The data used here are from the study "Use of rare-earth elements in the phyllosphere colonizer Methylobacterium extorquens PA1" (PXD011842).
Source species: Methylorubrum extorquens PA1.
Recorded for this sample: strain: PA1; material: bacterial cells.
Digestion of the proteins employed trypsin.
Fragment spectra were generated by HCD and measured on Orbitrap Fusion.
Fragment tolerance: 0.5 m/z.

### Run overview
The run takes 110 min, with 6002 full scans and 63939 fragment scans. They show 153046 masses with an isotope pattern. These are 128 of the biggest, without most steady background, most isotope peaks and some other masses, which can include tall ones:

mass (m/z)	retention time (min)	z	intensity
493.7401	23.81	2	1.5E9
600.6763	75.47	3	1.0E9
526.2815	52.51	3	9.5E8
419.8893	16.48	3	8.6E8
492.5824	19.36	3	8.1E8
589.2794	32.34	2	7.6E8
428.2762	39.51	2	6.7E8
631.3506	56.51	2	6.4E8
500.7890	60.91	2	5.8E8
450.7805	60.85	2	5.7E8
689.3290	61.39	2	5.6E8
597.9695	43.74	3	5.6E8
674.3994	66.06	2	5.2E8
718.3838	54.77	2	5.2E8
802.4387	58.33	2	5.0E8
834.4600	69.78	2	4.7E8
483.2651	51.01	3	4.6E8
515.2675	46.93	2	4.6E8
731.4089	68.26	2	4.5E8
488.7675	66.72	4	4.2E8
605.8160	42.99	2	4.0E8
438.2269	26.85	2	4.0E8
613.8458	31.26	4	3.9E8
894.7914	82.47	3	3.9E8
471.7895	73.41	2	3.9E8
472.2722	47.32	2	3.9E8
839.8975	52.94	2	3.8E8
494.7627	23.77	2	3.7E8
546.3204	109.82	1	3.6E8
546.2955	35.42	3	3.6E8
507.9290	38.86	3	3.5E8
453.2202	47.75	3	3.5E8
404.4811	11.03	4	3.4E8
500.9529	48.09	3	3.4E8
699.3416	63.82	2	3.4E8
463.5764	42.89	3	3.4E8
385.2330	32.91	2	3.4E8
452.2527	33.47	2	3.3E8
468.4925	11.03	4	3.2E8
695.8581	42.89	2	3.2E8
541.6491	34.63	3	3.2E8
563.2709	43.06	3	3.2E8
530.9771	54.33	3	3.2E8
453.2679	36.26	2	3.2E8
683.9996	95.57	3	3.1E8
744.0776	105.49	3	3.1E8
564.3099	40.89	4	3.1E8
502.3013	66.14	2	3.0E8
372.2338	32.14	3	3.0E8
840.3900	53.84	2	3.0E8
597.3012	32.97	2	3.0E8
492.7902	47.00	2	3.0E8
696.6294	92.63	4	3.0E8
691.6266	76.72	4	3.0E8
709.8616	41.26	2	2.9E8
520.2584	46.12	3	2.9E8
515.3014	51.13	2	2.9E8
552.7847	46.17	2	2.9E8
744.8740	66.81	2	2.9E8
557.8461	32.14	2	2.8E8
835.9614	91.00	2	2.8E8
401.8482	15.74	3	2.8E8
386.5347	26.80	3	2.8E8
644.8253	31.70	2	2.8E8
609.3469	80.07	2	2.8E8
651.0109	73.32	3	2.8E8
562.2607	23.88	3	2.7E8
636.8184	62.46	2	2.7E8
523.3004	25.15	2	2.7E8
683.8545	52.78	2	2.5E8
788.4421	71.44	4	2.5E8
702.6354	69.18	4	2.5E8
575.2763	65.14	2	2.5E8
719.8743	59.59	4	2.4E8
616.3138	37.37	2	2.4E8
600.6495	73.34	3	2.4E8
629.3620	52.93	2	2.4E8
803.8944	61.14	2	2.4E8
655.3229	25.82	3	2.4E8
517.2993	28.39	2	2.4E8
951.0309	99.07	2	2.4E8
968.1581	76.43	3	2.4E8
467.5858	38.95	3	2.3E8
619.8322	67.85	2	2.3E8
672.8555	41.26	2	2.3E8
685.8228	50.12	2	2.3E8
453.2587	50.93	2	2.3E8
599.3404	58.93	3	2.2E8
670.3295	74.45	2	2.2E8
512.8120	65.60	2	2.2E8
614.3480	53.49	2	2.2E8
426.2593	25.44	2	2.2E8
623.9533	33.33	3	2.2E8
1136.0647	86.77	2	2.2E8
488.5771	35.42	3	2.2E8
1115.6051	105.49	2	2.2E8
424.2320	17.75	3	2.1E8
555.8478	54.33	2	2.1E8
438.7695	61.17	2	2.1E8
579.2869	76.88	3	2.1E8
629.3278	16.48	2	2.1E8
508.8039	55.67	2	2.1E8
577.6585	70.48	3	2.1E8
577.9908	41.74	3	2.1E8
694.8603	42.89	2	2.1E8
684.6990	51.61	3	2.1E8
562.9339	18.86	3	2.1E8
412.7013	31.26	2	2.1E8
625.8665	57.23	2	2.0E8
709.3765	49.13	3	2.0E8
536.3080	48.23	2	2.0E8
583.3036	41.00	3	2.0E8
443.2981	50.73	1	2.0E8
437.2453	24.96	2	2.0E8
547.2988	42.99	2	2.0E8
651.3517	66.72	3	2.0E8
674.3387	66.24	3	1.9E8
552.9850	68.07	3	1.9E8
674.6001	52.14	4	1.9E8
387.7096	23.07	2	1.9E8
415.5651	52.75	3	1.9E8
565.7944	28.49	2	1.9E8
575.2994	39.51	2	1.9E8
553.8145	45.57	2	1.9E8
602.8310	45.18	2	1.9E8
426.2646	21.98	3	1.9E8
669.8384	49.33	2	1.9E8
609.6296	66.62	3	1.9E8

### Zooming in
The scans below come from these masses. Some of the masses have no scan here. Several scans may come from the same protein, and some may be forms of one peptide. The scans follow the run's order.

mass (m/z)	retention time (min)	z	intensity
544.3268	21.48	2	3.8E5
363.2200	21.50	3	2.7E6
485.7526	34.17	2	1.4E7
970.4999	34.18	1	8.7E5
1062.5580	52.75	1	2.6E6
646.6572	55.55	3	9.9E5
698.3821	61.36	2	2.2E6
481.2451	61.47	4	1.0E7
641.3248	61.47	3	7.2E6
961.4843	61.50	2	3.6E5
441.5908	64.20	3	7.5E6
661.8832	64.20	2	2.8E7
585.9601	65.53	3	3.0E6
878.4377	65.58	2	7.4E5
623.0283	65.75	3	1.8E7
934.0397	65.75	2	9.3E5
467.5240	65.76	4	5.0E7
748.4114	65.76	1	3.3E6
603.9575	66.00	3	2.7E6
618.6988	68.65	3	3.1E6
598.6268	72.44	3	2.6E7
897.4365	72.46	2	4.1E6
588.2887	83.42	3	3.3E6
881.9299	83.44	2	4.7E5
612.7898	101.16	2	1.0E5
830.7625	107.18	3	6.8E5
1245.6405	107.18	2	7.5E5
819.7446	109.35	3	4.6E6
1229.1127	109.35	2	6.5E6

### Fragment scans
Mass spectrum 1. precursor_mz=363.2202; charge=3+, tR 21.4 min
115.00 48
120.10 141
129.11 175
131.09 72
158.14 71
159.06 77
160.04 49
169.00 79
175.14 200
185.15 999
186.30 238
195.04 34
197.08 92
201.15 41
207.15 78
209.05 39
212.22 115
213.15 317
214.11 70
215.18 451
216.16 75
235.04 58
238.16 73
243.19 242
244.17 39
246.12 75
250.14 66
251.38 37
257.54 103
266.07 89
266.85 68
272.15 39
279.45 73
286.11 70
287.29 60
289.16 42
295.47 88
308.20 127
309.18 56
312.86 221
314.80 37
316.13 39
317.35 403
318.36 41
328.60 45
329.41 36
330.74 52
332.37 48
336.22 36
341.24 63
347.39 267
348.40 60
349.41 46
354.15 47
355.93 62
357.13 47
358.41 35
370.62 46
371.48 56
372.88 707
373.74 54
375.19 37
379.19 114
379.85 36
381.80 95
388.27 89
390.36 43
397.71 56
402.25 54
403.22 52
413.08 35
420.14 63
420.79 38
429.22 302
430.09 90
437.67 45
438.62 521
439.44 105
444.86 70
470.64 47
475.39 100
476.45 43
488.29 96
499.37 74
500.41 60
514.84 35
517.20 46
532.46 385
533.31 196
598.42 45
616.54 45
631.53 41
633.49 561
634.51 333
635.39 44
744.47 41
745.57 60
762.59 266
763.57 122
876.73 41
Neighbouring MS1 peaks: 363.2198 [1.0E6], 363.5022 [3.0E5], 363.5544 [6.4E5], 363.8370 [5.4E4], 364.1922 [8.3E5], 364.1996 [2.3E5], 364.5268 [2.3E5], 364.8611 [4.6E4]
First choice: LVLETGKTAR
How sure: 99%
Protein: Polyribonucleotide nucleotidyltransferase (pnp, A9W8P8, Methylorubrum extorquens)
Identified fragments: y1 (175.14), y3 (347.39), y4 (475.39), y5 (532.46), y6 (633.49), y6^2 (317.35), y6^3 (212.22), y7 (762.59), y7^2 (381.80), y8^2 (438.62), b2 (213.15), a2 (185.15), b3-18 or y6-18^2 (308.20), y4 13C (476.45), y7 13C (763.57)

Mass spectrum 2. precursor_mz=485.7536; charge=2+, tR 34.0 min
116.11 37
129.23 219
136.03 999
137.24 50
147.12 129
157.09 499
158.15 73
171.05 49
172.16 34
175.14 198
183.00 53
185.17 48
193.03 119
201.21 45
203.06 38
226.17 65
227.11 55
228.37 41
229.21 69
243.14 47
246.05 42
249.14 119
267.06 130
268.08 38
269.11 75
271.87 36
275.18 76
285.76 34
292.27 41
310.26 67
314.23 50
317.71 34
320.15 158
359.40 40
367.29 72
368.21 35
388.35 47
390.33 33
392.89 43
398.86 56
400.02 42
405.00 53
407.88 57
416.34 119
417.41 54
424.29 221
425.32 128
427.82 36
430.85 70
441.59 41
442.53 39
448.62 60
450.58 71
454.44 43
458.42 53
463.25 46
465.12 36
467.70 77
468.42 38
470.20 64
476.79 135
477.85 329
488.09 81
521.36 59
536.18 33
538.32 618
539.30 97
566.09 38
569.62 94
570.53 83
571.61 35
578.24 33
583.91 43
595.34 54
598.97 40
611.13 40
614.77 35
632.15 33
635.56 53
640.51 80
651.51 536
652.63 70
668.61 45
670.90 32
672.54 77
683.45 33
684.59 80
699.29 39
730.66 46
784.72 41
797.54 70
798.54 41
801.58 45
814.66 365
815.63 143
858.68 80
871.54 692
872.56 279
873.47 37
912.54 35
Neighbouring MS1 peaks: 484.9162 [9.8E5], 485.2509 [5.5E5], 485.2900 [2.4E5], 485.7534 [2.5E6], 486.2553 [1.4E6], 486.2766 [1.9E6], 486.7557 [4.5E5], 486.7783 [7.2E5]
First choice: VGYLNGGYK
How sure: 99%
Protein: Polyribonucleotide nucleotidyltransferase (pnp, A9W8P8, Methylorubrum extorquens)
Identified fragments: y1 (147.12), y2 (310.26), y3 (367.29), y4 (424.29), y5 (538.32), y6 (651.51), y7 (814.66), y8 (871.54), b2 (157.09), b3 (320.15), a2 or y1-18 (129.23), p-18^2 (476.79), immonium Y (136.03), y5 13C (539.30), y6 13C (652.63), y7 13C (815.63), y8 13C (872.56)

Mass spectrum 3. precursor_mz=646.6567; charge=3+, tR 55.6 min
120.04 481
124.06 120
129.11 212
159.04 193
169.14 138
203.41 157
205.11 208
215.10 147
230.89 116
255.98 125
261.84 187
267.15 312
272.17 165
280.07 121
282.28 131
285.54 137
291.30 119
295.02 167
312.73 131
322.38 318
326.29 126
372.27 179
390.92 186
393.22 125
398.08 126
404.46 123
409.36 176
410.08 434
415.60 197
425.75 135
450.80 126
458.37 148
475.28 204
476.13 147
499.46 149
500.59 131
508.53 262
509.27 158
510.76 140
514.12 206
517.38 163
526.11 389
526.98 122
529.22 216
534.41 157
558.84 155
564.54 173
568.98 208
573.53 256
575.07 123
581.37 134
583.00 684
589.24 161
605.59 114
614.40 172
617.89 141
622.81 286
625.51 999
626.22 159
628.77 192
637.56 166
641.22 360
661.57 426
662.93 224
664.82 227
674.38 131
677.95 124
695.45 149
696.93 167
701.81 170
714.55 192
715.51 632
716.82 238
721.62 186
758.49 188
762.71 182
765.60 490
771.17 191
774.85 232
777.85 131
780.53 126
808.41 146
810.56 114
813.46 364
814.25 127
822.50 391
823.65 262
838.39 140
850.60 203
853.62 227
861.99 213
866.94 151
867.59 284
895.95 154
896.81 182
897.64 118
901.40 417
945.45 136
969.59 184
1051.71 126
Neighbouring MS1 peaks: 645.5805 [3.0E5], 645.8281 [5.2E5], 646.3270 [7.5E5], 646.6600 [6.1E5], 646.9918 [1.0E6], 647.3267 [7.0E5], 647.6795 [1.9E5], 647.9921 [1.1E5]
First choice: M(+15.99)FDVQREELIWGDRK
How sure: 99%
Protein: Polyribonucleotide nucleotidyltransferase (pnp, A9W8P8, Methylorubrum extorquens)
Identified fragments: y4 (475.28), y5 (661.57), y9^2 (573.53), y11^2 (715.51), y13^2 (822.50), b3 (410.08), b5 (637.56), b8 (1051.71), b8^2 (526.11), b9^2 (583.00), a2 (267.15), b4 or y8^2 (509.27)

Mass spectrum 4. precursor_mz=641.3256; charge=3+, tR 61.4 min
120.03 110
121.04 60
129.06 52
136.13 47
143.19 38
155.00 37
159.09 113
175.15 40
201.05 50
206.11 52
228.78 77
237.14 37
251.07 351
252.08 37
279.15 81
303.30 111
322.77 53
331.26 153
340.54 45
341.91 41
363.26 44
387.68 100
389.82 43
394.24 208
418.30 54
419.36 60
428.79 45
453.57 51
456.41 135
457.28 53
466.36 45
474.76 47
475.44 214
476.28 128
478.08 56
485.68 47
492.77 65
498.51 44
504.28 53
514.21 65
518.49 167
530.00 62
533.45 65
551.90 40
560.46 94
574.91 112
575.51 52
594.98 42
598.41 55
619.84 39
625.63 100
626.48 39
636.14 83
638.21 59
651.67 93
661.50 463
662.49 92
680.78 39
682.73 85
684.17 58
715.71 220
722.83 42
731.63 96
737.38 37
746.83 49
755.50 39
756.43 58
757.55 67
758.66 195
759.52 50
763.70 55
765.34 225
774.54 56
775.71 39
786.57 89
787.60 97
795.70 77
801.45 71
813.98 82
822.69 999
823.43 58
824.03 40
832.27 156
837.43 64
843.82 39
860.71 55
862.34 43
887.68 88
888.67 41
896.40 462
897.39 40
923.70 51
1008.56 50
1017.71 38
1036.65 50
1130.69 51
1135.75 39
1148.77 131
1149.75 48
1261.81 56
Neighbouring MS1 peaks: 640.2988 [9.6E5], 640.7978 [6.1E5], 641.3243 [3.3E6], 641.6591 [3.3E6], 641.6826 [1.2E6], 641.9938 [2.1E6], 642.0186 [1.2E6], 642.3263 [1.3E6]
Compared with scan 3, this peptide measures about 15.99 Da lighter. Shared peaks include scan 3's y4, y5 and y13^2. Moved by the same mass, divided by the ion's charge: that scan's b3 to 394.24, b8^2 to 518.49, b9^2 to 574.91.
First choice: MFDVQREELIWGDRK
How sure: 99%
Protein: Polyribonucleotide nucleotidyltransferase (pnp, A9W8P8, Methylorubrum extorquens)
Identified fragments: y2 (303.30), y3 (418.30), y4 (475.44), y5 (661.50), y5^2 (331.26), y6 (774.54), y7 (887.68), y10^2 (651.67), y12^2 (765.34), y13^2 (822.69), y14^2 (896.40), b2 (279.15), b3 (394.24), b8^2 (518.49), b9 (1148.77), b9^2 (574.91), b10 (1261.81), y6-17 (757.55), b9-18 (1130.69), a2 (251.07), y11^2 or b11-18^2 (715.71), immonium W (159.09), y5 13C (662.49), b9 13C (1149.75)

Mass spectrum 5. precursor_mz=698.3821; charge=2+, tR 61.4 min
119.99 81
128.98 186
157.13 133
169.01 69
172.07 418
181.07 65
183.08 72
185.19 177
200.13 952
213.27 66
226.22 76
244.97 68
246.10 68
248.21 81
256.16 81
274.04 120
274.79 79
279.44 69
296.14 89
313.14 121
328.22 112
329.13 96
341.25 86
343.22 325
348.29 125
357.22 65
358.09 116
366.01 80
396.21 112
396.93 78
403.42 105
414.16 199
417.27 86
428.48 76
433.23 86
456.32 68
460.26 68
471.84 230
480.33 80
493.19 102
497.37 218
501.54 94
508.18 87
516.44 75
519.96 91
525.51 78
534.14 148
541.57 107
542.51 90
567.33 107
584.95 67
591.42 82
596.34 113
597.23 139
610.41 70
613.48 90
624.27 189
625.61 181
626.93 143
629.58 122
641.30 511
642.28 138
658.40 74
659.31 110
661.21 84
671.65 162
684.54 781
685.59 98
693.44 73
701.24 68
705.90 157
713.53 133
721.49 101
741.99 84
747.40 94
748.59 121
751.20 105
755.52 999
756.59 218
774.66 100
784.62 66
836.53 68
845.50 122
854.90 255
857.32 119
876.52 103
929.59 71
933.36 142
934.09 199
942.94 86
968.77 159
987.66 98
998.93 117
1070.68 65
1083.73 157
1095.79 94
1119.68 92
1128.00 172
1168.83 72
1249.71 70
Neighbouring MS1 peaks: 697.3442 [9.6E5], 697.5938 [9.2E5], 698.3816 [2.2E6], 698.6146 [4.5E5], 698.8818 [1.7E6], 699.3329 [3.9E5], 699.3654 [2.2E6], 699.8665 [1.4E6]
First choice: none found

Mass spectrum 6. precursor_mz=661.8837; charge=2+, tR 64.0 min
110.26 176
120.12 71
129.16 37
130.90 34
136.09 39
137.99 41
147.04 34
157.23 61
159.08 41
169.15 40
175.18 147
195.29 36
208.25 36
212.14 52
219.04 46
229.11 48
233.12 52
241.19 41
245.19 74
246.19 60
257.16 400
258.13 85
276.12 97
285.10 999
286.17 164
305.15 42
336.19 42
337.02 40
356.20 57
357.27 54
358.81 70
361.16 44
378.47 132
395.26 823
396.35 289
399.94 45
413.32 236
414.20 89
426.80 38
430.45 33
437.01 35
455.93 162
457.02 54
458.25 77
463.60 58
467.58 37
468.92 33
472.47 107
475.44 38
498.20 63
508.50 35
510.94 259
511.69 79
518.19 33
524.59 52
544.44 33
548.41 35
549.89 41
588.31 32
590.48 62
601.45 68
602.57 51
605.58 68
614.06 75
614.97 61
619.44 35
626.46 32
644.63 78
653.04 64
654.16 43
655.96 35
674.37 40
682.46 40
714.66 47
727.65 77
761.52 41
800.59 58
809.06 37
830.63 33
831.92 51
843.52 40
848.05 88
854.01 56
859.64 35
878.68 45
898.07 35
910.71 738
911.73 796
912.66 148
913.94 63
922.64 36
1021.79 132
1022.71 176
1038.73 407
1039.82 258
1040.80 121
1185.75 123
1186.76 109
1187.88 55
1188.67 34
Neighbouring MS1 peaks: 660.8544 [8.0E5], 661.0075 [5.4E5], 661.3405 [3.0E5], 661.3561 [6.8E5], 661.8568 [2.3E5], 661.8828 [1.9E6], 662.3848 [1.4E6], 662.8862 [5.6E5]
First choice: HFQPVIEAIIR
How sure: 99%
Protein: Polyribonucleotide nucleotidyltransferase (pnp, A9W8P8, Methylorubrum extorquens)
Identified fragments: y1 (175.18), y4 (472.47), y5 (601.45), y8 (910.71), y8^2 (455.93), y9 (1038.73), y10 (1185.75), b2 (285.10), b3 (413.32), b8 (922.64), y1-18 (157.23), y9-17 (1021.79), y9-18^2 (510.94), b3-18 (395.26), a2 (257.16), immonium F (120.12), b3-18 13C (396.35), b3 13C (414.20), y9 13C (1039.82), y10 13C (1186.76)

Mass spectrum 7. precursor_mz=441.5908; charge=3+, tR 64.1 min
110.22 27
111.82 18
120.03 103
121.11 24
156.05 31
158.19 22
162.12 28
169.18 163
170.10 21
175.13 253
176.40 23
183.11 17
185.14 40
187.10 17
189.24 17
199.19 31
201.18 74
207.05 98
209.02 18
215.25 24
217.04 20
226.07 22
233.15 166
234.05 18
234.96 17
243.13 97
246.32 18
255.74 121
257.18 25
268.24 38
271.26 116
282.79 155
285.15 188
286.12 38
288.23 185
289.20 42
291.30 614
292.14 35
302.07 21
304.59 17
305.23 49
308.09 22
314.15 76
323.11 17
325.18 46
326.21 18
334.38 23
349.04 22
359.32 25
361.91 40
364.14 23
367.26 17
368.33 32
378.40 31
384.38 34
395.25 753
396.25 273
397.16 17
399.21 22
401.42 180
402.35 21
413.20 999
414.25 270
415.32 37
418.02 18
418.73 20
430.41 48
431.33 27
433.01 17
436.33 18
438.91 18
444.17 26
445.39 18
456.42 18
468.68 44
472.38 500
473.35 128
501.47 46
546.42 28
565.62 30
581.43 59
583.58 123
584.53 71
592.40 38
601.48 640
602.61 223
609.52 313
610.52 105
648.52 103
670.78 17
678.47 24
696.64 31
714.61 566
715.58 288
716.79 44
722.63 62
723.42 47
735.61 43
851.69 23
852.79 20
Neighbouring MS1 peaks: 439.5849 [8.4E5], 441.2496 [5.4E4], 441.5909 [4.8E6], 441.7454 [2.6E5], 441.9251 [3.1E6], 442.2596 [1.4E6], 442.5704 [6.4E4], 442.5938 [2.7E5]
The same neutral mass as scan 6, in a different charge state and at about the same time. Shared peaks include that scan's b2, b3, y1, y4 and y5.
First choice: HFQPVIEAIIR
How sure: 99%
Protein: Polyribonucleotide nucleotidyltransferase (pnp, A9W8P8, Methylorubrum extorquens)
Identified fragments: y1 (175.13), y2 (288.23), y3 (401.42), y4 (472.38), y5 (601.48), y6 (714.61), b2 (285.15), b3 (413.20), b3^2 (207.05), b4^2 (255.74), b5 (609.52), b5^2 (305.23), y1-17 (158.19), y2-17 (271.26), b3-18 (395.25), a2 (257.18), immonium F (120.03), y3 13C (402.35), b3 13C (414.25), y4 13C (473.35), y5 13C (602.61), b5 13C (610.52), y6 13C (715.58)

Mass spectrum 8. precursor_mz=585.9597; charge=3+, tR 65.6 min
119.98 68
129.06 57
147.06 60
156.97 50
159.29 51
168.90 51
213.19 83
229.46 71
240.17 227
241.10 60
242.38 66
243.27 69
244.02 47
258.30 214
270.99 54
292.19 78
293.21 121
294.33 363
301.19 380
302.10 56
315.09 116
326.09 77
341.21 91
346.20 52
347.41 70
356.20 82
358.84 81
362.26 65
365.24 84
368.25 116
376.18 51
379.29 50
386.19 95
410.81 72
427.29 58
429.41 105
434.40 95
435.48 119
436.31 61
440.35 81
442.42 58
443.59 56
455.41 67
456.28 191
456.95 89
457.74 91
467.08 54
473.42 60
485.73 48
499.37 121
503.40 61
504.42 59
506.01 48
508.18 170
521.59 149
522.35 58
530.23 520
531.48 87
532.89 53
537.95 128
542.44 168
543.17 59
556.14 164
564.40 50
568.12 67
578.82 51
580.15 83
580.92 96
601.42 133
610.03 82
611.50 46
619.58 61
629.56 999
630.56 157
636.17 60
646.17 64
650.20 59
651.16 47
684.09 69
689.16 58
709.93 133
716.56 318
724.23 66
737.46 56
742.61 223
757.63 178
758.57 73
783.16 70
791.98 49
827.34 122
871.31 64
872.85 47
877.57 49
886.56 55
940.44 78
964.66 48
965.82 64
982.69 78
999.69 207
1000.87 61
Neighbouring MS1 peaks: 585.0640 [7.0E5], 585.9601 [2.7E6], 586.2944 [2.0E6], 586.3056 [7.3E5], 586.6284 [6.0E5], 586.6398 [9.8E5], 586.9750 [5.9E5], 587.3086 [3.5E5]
First choice: SRGDGGVQEQLSTFFK
How sure: 99%
Protein: Inositol-3-phosphate synthase (BK022_13930, A0A1S1P4I2, Methylorubrum extorquens)
Identified fragments: y2 (294.33), y4 (542.44), y6 (742.61), y8 (999.69), b3 (301.19), b5 (473.42), b6 (530.23), b9 (886.56), b10^2 (508.18), b5-18 (455.41), b5-17 (456.28), a7 (601.42), y5 or b7 (629.56), p-18^3 (580.15), y8 13C (1000.87)

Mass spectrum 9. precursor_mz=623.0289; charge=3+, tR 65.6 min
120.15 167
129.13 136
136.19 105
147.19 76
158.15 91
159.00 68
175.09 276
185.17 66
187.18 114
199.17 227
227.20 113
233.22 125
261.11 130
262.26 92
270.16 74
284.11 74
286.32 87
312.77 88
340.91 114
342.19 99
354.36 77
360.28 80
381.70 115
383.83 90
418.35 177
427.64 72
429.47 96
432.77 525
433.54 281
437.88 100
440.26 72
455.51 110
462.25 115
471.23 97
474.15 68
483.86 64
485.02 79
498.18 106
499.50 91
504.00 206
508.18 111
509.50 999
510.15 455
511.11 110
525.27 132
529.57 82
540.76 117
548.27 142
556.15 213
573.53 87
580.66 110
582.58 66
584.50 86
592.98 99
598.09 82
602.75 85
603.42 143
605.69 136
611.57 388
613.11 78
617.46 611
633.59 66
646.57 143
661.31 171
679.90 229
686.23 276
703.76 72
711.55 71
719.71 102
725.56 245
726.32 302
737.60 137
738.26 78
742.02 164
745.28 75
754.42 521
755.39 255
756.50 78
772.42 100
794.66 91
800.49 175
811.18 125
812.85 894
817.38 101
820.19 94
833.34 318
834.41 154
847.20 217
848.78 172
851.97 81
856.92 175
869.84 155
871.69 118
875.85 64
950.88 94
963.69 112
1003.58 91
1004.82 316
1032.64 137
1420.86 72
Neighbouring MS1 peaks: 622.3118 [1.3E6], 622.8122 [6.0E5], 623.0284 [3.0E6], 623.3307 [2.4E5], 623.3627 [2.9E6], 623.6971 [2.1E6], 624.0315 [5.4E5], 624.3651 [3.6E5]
First choice: LIDRPIRPLFVEGWR
How sure: 99%
Protein: Polyribonucleotide nucleotidyltransferase (pnp, A9W8P8, Methylorubrum extorquens)
Identified fragments: y1 (175.09), y3 (418.35), y8 (1003.58), y9^2 (580.66), y12^3 (509.50), b2 (227.20), b3 (342.19), b4 (498.18), b7^2 (432.77), b10^2 (611.57), b11^2 (661.31), b12^2 (725.56), b13^2 (754.42), b14^2 (847.20), y1-17 (158.15), a2 (199.17), p-18^3 (617.46), immonium F (120.15)

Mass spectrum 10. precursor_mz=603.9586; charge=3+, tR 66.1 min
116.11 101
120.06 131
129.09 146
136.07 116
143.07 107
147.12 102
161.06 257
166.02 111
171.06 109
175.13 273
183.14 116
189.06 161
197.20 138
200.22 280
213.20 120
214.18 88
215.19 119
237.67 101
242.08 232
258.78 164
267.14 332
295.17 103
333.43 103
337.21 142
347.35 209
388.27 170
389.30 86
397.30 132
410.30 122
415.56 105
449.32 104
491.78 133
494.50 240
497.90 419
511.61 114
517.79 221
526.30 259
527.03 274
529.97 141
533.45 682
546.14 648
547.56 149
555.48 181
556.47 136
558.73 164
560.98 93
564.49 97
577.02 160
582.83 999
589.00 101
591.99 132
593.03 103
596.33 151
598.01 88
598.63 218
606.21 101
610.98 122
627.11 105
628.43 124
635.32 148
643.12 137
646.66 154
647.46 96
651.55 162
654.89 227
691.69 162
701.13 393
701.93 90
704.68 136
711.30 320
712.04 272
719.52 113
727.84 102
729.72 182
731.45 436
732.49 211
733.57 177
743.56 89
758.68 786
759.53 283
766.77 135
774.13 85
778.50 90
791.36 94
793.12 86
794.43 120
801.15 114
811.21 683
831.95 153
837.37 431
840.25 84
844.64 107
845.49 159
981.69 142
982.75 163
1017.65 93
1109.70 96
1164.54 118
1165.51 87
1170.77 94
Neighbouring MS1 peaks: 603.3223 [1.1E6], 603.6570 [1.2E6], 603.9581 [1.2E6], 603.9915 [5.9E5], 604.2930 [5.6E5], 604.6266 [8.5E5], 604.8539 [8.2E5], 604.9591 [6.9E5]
Relative to scan 3, this peptide measures about 128.09 Da lighter. Recurring here: scan 3's b3, b8^2 and b9^2. Moved by the same mass, divided by the ion's charge: that scan's y4 to 347.35 (y3 here), y5 to 533.45 (y4 here), y11^2 to 651.55 (y10^2 here), y13^2 to 758.68 (y12^2 here).
First choice: M(+15.99)FDVQREELIWGDR
How sure: 99%
Protein: Polyribonucleotide nucleotidyltransferase (pnp, A9W8P8, Methylorubrum extorquens)
Identified fragments: y1 (175.13), y3 (347.35), y4 (533.45), y8 (1017.65), y10^2 (651.55), y11^2 (701.13), y12^2 (758.68), y13^2 (831.95), b2 (295.17), b3 (410.30), b8^2 (526.30), b9 (1164.54), b9^2 (582.83), a2 (267.14), b9 13C (1165.51)

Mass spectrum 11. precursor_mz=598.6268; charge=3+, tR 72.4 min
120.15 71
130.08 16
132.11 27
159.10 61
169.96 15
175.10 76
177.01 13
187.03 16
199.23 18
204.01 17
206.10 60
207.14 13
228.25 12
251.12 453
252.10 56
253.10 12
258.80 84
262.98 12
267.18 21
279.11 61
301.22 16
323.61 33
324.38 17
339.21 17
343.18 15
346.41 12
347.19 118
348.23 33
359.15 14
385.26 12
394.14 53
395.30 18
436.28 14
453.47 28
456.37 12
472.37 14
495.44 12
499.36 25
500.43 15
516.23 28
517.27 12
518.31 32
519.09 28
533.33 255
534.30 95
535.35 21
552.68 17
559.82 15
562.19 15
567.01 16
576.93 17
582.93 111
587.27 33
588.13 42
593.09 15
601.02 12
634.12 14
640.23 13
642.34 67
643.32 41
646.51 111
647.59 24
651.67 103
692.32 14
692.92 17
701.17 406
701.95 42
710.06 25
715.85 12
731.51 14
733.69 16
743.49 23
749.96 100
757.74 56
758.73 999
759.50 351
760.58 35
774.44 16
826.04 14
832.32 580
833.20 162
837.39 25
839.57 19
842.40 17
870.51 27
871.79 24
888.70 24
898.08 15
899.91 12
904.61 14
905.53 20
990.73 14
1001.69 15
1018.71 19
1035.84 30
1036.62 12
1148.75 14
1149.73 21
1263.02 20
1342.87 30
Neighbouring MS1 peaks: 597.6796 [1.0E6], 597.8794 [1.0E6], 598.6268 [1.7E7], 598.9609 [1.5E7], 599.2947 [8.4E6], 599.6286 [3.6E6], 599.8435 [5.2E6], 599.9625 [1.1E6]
Compared with scan 10, this peptide measures about 16.00 Da lighter. Shared peaks include scan 10's y1, y3, y4, y10^2, y11^2, y12^2 and y13^2. Moved by the same mass, divided by the ion's charge: scan 10's b2 to 279.11, b3 to 394.14, b8^2 to 518.31.
First choice: MFDVQREELIWGDR
How sure: 99%
Protein: Polyribonucleotide nucleotidyltransferase (pnp, A9W8P8, Methylorubrum extorquens)
Identified fragments: y1 (175.10), y3 (347.19), y4 (533.33), y4^2 (267.18), y5 (646.51), y5^2 (323.61), y9^2 (587.27), y10^2 (651.67), y11^2 (701.17), y12^2 (758.73), y13^2 (832.32), b2 (279.11), b3 (394.14), b8^2 (518.31), y4-17 (516.23), y7-18 (870.51), y10-18^2 (642.34), a2 (251.12), immonium F (120.15), immonium W (159.10), b3 13C (395.30), y4-17 13C (517.27), y4 13C (534.30), y5 13C (647.59)

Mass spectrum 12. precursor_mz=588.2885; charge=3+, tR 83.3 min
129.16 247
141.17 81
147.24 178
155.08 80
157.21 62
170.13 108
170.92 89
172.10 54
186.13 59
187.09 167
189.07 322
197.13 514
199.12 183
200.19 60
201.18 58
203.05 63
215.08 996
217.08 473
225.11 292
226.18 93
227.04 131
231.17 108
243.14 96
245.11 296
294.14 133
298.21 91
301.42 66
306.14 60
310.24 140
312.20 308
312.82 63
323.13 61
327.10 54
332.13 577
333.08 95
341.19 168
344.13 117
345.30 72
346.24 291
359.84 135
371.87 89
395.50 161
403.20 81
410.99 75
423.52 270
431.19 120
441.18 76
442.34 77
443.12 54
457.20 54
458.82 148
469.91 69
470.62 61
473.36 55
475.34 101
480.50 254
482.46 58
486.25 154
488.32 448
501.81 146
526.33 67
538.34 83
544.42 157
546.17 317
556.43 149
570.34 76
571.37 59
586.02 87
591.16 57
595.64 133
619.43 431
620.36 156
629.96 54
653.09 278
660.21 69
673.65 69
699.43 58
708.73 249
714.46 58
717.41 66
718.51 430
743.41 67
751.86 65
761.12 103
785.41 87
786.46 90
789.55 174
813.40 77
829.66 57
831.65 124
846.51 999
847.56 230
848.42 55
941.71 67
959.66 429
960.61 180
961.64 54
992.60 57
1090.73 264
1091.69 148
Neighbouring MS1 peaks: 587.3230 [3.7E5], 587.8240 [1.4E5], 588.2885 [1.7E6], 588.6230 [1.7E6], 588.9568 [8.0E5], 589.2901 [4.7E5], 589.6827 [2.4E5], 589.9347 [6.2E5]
First choice: ELSEDVMLGAVMFGHK
How sure: 99%
Protein: Polyribonucleotide nucleotidyltransferase (pnp, A9W8P8, Methylorubrum extorquens)
Identified fragments: y1 (147.24), y3 (341.19), y4 (488.32), y5 (619.43), y5^2 (310.24), y6 (718.51), y6^2 (359.84), y7 (789.55), y7^2 (395.50), y8 (846.51), y9 (959.66), y9^2 (480.50), y10 (1090.73), y10^2 (546.17), y11^2 (595.64), y12^2 (653.09), y13^2 (717.41), y14^2 (761.12), b2 (243.14), b3-18 (312.20), b5-18 (556.43), b7-18 (786.46), y5 13C (620.36), y8 13C (847.56), y9 13C (960.61), y10 13C (1091.69)

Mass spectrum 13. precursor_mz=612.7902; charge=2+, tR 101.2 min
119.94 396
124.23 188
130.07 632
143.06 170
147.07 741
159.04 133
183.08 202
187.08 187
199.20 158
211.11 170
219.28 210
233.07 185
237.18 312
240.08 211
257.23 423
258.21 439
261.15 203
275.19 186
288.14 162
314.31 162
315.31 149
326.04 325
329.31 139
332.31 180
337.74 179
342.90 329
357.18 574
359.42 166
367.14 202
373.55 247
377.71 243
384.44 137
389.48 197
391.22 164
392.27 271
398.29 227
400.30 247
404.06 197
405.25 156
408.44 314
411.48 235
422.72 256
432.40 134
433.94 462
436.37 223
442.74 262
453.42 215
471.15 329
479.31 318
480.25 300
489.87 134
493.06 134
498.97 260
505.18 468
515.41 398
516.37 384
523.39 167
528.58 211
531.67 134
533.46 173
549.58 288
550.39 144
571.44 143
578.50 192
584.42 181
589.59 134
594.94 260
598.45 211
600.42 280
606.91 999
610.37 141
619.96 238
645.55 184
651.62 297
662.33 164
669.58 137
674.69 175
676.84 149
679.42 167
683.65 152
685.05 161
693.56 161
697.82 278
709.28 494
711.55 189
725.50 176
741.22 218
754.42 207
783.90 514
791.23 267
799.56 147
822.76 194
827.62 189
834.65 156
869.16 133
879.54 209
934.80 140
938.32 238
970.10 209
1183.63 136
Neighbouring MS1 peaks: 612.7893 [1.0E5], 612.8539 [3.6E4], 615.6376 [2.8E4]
First choice: M(+15.99)LFDWLGAQQ
How sure: 99%
Protein: Inositol-3-phosphate synthase (BK022_13930, A0A1S1P4I2, Methylorubrum extorquens)
Identified fragments: y1 (147.07), y2 (275.19), b2 (261.15), b3 (408.44), b4 (523.39), b5 (709.28), b7 (879.54), y2-18 (257.23), b4-18 (505.18), a2 (233.07), immonium W (159.04)

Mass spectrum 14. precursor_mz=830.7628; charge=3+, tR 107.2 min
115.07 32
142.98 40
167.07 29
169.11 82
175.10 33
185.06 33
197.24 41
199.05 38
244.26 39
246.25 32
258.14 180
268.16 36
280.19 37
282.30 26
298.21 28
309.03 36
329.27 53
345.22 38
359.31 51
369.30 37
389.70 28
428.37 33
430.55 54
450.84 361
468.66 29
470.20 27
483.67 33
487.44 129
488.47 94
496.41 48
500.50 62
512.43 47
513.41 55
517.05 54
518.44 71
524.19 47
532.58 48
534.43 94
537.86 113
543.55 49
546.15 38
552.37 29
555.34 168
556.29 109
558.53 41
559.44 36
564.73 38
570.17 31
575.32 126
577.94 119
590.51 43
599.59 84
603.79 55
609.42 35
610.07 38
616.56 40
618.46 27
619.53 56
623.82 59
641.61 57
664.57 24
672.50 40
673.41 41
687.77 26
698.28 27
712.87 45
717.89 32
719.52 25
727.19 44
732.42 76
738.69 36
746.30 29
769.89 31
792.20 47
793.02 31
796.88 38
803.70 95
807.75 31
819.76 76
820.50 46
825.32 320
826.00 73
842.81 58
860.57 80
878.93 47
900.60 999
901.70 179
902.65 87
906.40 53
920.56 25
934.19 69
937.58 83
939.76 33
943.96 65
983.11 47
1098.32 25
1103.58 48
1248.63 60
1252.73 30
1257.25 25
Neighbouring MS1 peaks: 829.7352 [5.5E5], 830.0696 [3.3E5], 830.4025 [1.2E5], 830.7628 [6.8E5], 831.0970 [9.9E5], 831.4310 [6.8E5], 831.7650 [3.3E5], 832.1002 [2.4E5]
First choice: SGVPYANFTPSIAADVPALMELAR
How sure: 99%
Protein: Inositol-3-phosphate synthase (BK022_13930, A0A1S1P4I2, Methylorubrum extorquens)
Identified fragments: y1 (175.10), y2 (246.25), y3 (359.31), y5 (619.53), y6 (732.42), y7 (803.70), y8 (900.60), y8^2 (450.84), b3 (244.26), b6 (575.32), b9 (937.58)

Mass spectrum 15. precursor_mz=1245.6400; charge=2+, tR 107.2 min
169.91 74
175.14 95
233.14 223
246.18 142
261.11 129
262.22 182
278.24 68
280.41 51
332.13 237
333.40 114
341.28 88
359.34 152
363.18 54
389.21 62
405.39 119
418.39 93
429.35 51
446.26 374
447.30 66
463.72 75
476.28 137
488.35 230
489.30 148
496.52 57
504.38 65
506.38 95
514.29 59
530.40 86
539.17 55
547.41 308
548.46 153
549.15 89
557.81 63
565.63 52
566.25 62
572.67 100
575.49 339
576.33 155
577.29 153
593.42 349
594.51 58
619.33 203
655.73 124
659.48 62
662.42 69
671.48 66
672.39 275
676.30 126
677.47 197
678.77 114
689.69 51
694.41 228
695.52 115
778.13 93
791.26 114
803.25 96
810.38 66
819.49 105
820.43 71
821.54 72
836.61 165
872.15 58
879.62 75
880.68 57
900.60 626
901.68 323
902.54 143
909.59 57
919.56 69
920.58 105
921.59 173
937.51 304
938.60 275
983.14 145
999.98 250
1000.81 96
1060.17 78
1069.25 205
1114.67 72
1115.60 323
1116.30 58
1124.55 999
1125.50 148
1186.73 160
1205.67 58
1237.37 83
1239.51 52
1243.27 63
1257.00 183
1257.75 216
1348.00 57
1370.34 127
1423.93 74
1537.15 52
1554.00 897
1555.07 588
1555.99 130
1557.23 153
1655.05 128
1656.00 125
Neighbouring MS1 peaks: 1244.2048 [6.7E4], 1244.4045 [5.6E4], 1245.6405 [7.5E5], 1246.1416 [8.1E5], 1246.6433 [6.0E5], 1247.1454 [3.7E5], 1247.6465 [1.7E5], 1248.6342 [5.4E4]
The same neutral mass as scan 14, in a different charge state and at about the same time. Shared peaks include that scan's b6, b9, y1, y2, y3, y5 and y8.
First choice: SGVPYANFTPSIAADVPALMELAR
How sure: 99%
Protein: Inositol-3-phosphate synthase (BK022_13930, A0A1S1P4I2, Methylorubrum extorquens)
Identified fragments: y1 (175.14), y2 (246.18), y3 (359.34), y4 (488.35), y5 (619.33), y8 (900.60), y10 (1114.67), y12 (1257.00), y15 (1554.00), y16 (1655.05), y21^2 (1124.55), b4 (341.28), b5 (504.38), b6 (575.49), b7 (689.69), b8 (836.61), b9 (937.51), b7-18 (671.48), b7-17 (672.39), b8-17 (819.49), b9-18 (919.56), b9-17 (920.58), a5 (476.28), a6 (547.41), a9 (909.59), b6 13C (576.33), b8-17 13C (820.43), y8 13C (901.68), y15 13C (1555.07), y16 13C (1656.00)

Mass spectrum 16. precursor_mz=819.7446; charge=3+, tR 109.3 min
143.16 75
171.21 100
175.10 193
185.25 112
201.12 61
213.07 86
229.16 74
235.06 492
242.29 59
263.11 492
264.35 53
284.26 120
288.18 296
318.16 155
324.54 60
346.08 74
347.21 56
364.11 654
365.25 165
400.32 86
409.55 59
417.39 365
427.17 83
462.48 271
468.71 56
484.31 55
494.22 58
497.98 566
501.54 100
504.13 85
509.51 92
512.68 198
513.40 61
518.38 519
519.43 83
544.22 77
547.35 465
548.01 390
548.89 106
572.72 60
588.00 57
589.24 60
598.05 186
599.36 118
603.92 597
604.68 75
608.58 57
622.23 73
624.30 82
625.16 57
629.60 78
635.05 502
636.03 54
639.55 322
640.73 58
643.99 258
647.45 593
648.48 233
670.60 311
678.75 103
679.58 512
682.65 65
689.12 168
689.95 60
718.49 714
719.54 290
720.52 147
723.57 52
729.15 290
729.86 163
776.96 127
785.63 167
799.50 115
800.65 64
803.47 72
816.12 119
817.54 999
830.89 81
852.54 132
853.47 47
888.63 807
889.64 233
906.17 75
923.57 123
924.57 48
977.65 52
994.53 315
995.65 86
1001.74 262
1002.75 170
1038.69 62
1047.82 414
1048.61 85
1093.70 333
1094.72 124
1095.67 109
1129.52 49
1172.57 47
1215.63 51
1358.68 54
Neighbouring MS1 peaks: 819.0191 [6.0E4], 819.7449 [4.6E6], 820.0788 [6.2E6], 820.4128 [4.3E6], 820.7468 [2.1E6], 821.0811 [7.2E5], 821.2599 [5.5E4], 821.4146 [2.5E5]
First choice: DFTPPENADVEAAVLAVAETELR
How sure: 99%
Protein: Polyribonucleotide nucleotidyltransferase (pnp, A9W8P8, Methylorubrum extorquens)
Identified fragments: y1 (175.10), y2 (288.18), y3 (417.39), y4 (518.38), y5 (647.45), y6 (718.49), y7 (817.54), y7^2 (409.55), y8 (888.63), y9 (1001.74), y12^2 (622.23), y20^2 (1047.82), b2 (263.11), b3 (364.11), b11 (1215.63), b11^2 (608.58), b12^2 (643.99), b13^2 (679.58), b14^2 (729.15), b15^2 (785.63), b18^2 (906.17), y3-17 (400.32), y7-18 (799.50), y20-18^2 (1038.69), b11-18^2 (599.36), b12-18^2 (635.05), b13-18^2 (670.60), a2 (235.06), b3 13C (365.25), y4 13C (519.43), y5 13C (648.48), y6 13C (719.54), y7-18 13C (800.65), y8 13C (889.64), y9 13C (1002.75)

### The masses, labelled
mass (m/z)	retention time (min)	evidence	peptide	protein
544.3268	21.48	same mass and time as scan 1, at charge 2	LVLETGKTAR	pnp
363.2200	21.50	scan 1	LVLETGKTAR	pnp
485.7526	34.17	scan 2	VGYLNGGYK	pnp
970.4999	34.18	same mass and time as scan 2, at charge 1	VGYLNGGYK	pnp
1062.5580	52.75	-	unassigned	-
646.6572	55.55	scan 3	M(+15.99)FDVQREELIWGDRK	pnp
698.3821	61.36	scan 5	unassigned	-
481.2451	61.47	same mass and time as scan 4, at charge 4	MFDVQREELIWGDRK	pnp
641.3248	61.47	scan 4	MFDVQREELIWGDRK	pnp
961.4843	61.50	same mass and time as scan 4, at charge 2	MFDVQREELIWGDRK	pnp
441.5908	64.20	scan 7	HFQPVIEAIIR	pnp
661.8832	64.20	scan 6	HFQPVIEAIIR	pnp
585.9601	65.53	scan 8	SRGDGGVQEQLSTFFK	Inositol-3-phosphate synthase (A0A1S1P4I2)
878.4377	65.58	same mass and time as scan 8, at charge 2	SRGDGGVQEQLSTFFK	Inositol-3-phosphate synthase (A0A1S1P4I2)
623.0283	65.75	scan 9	LIDRPIRPLFVEGWR	pnp
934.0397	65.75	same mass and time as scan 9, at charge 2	LIDRPIRPLFVEGWR	pnp
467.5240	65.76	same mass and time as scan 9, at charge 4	LIDRPIRPLFVEGWR	pnp
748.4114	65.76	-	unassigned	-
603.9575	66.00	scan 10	M(+15.99)FDVQREELIWGDR	pnp
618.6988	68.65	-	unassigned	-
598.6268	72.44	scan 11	MFDVQREELIWGDR	pnp
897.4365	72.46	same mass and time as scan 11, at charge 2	MFDVQREELIWGDR	pnp
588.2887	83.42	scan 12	ELSEDVMLGAVMFGHK	pnp
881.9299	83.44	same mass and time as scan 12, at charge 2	ELSEDVMLGAVMFGHK	pnp
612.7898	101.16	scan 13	M(+15.99)LFDWLGAQQ	Inositol-3-phosphate synthase (A0A1S1P4I2)
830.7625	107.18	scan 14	SGVPYANFTPSIAADVPALMELAR	Inositol-3-phosphate synthase (A0A1S1P4I2)
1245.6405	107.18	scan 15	SGVPYANFTPSIAADVPALMELAR	Inositol-3-phosphate synthase (A0A1S1P4I2)
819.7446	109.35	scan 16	DFTPPENADVEAAVLAVAETELR	pnp
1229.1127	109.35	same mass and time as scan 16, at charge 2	DFTPPENADVEAAVLAVAETELR	pnp

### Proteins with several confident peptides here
- Scans 1, 2, 3, 4, 6, 7, 9, 10, 11, 12 and 16: 8 peptides of Polyribonucleotide nucleotidyltransferase (pnp, A9W8P8, Methylorubrum extorquens). These scans cover residues 1-25, 94-108, 154-162, 195-221 and 232-254 of its 745 residues.
- Scans 8, 13, 14 and 15: 3 peptides of Inositol-3-phosphate synthase (BK022_13930, A0A1S1P4I2, Methylorubrum extorquens). These scans cover residues 192-215, 353-368 and 388-397 of its 397 residues.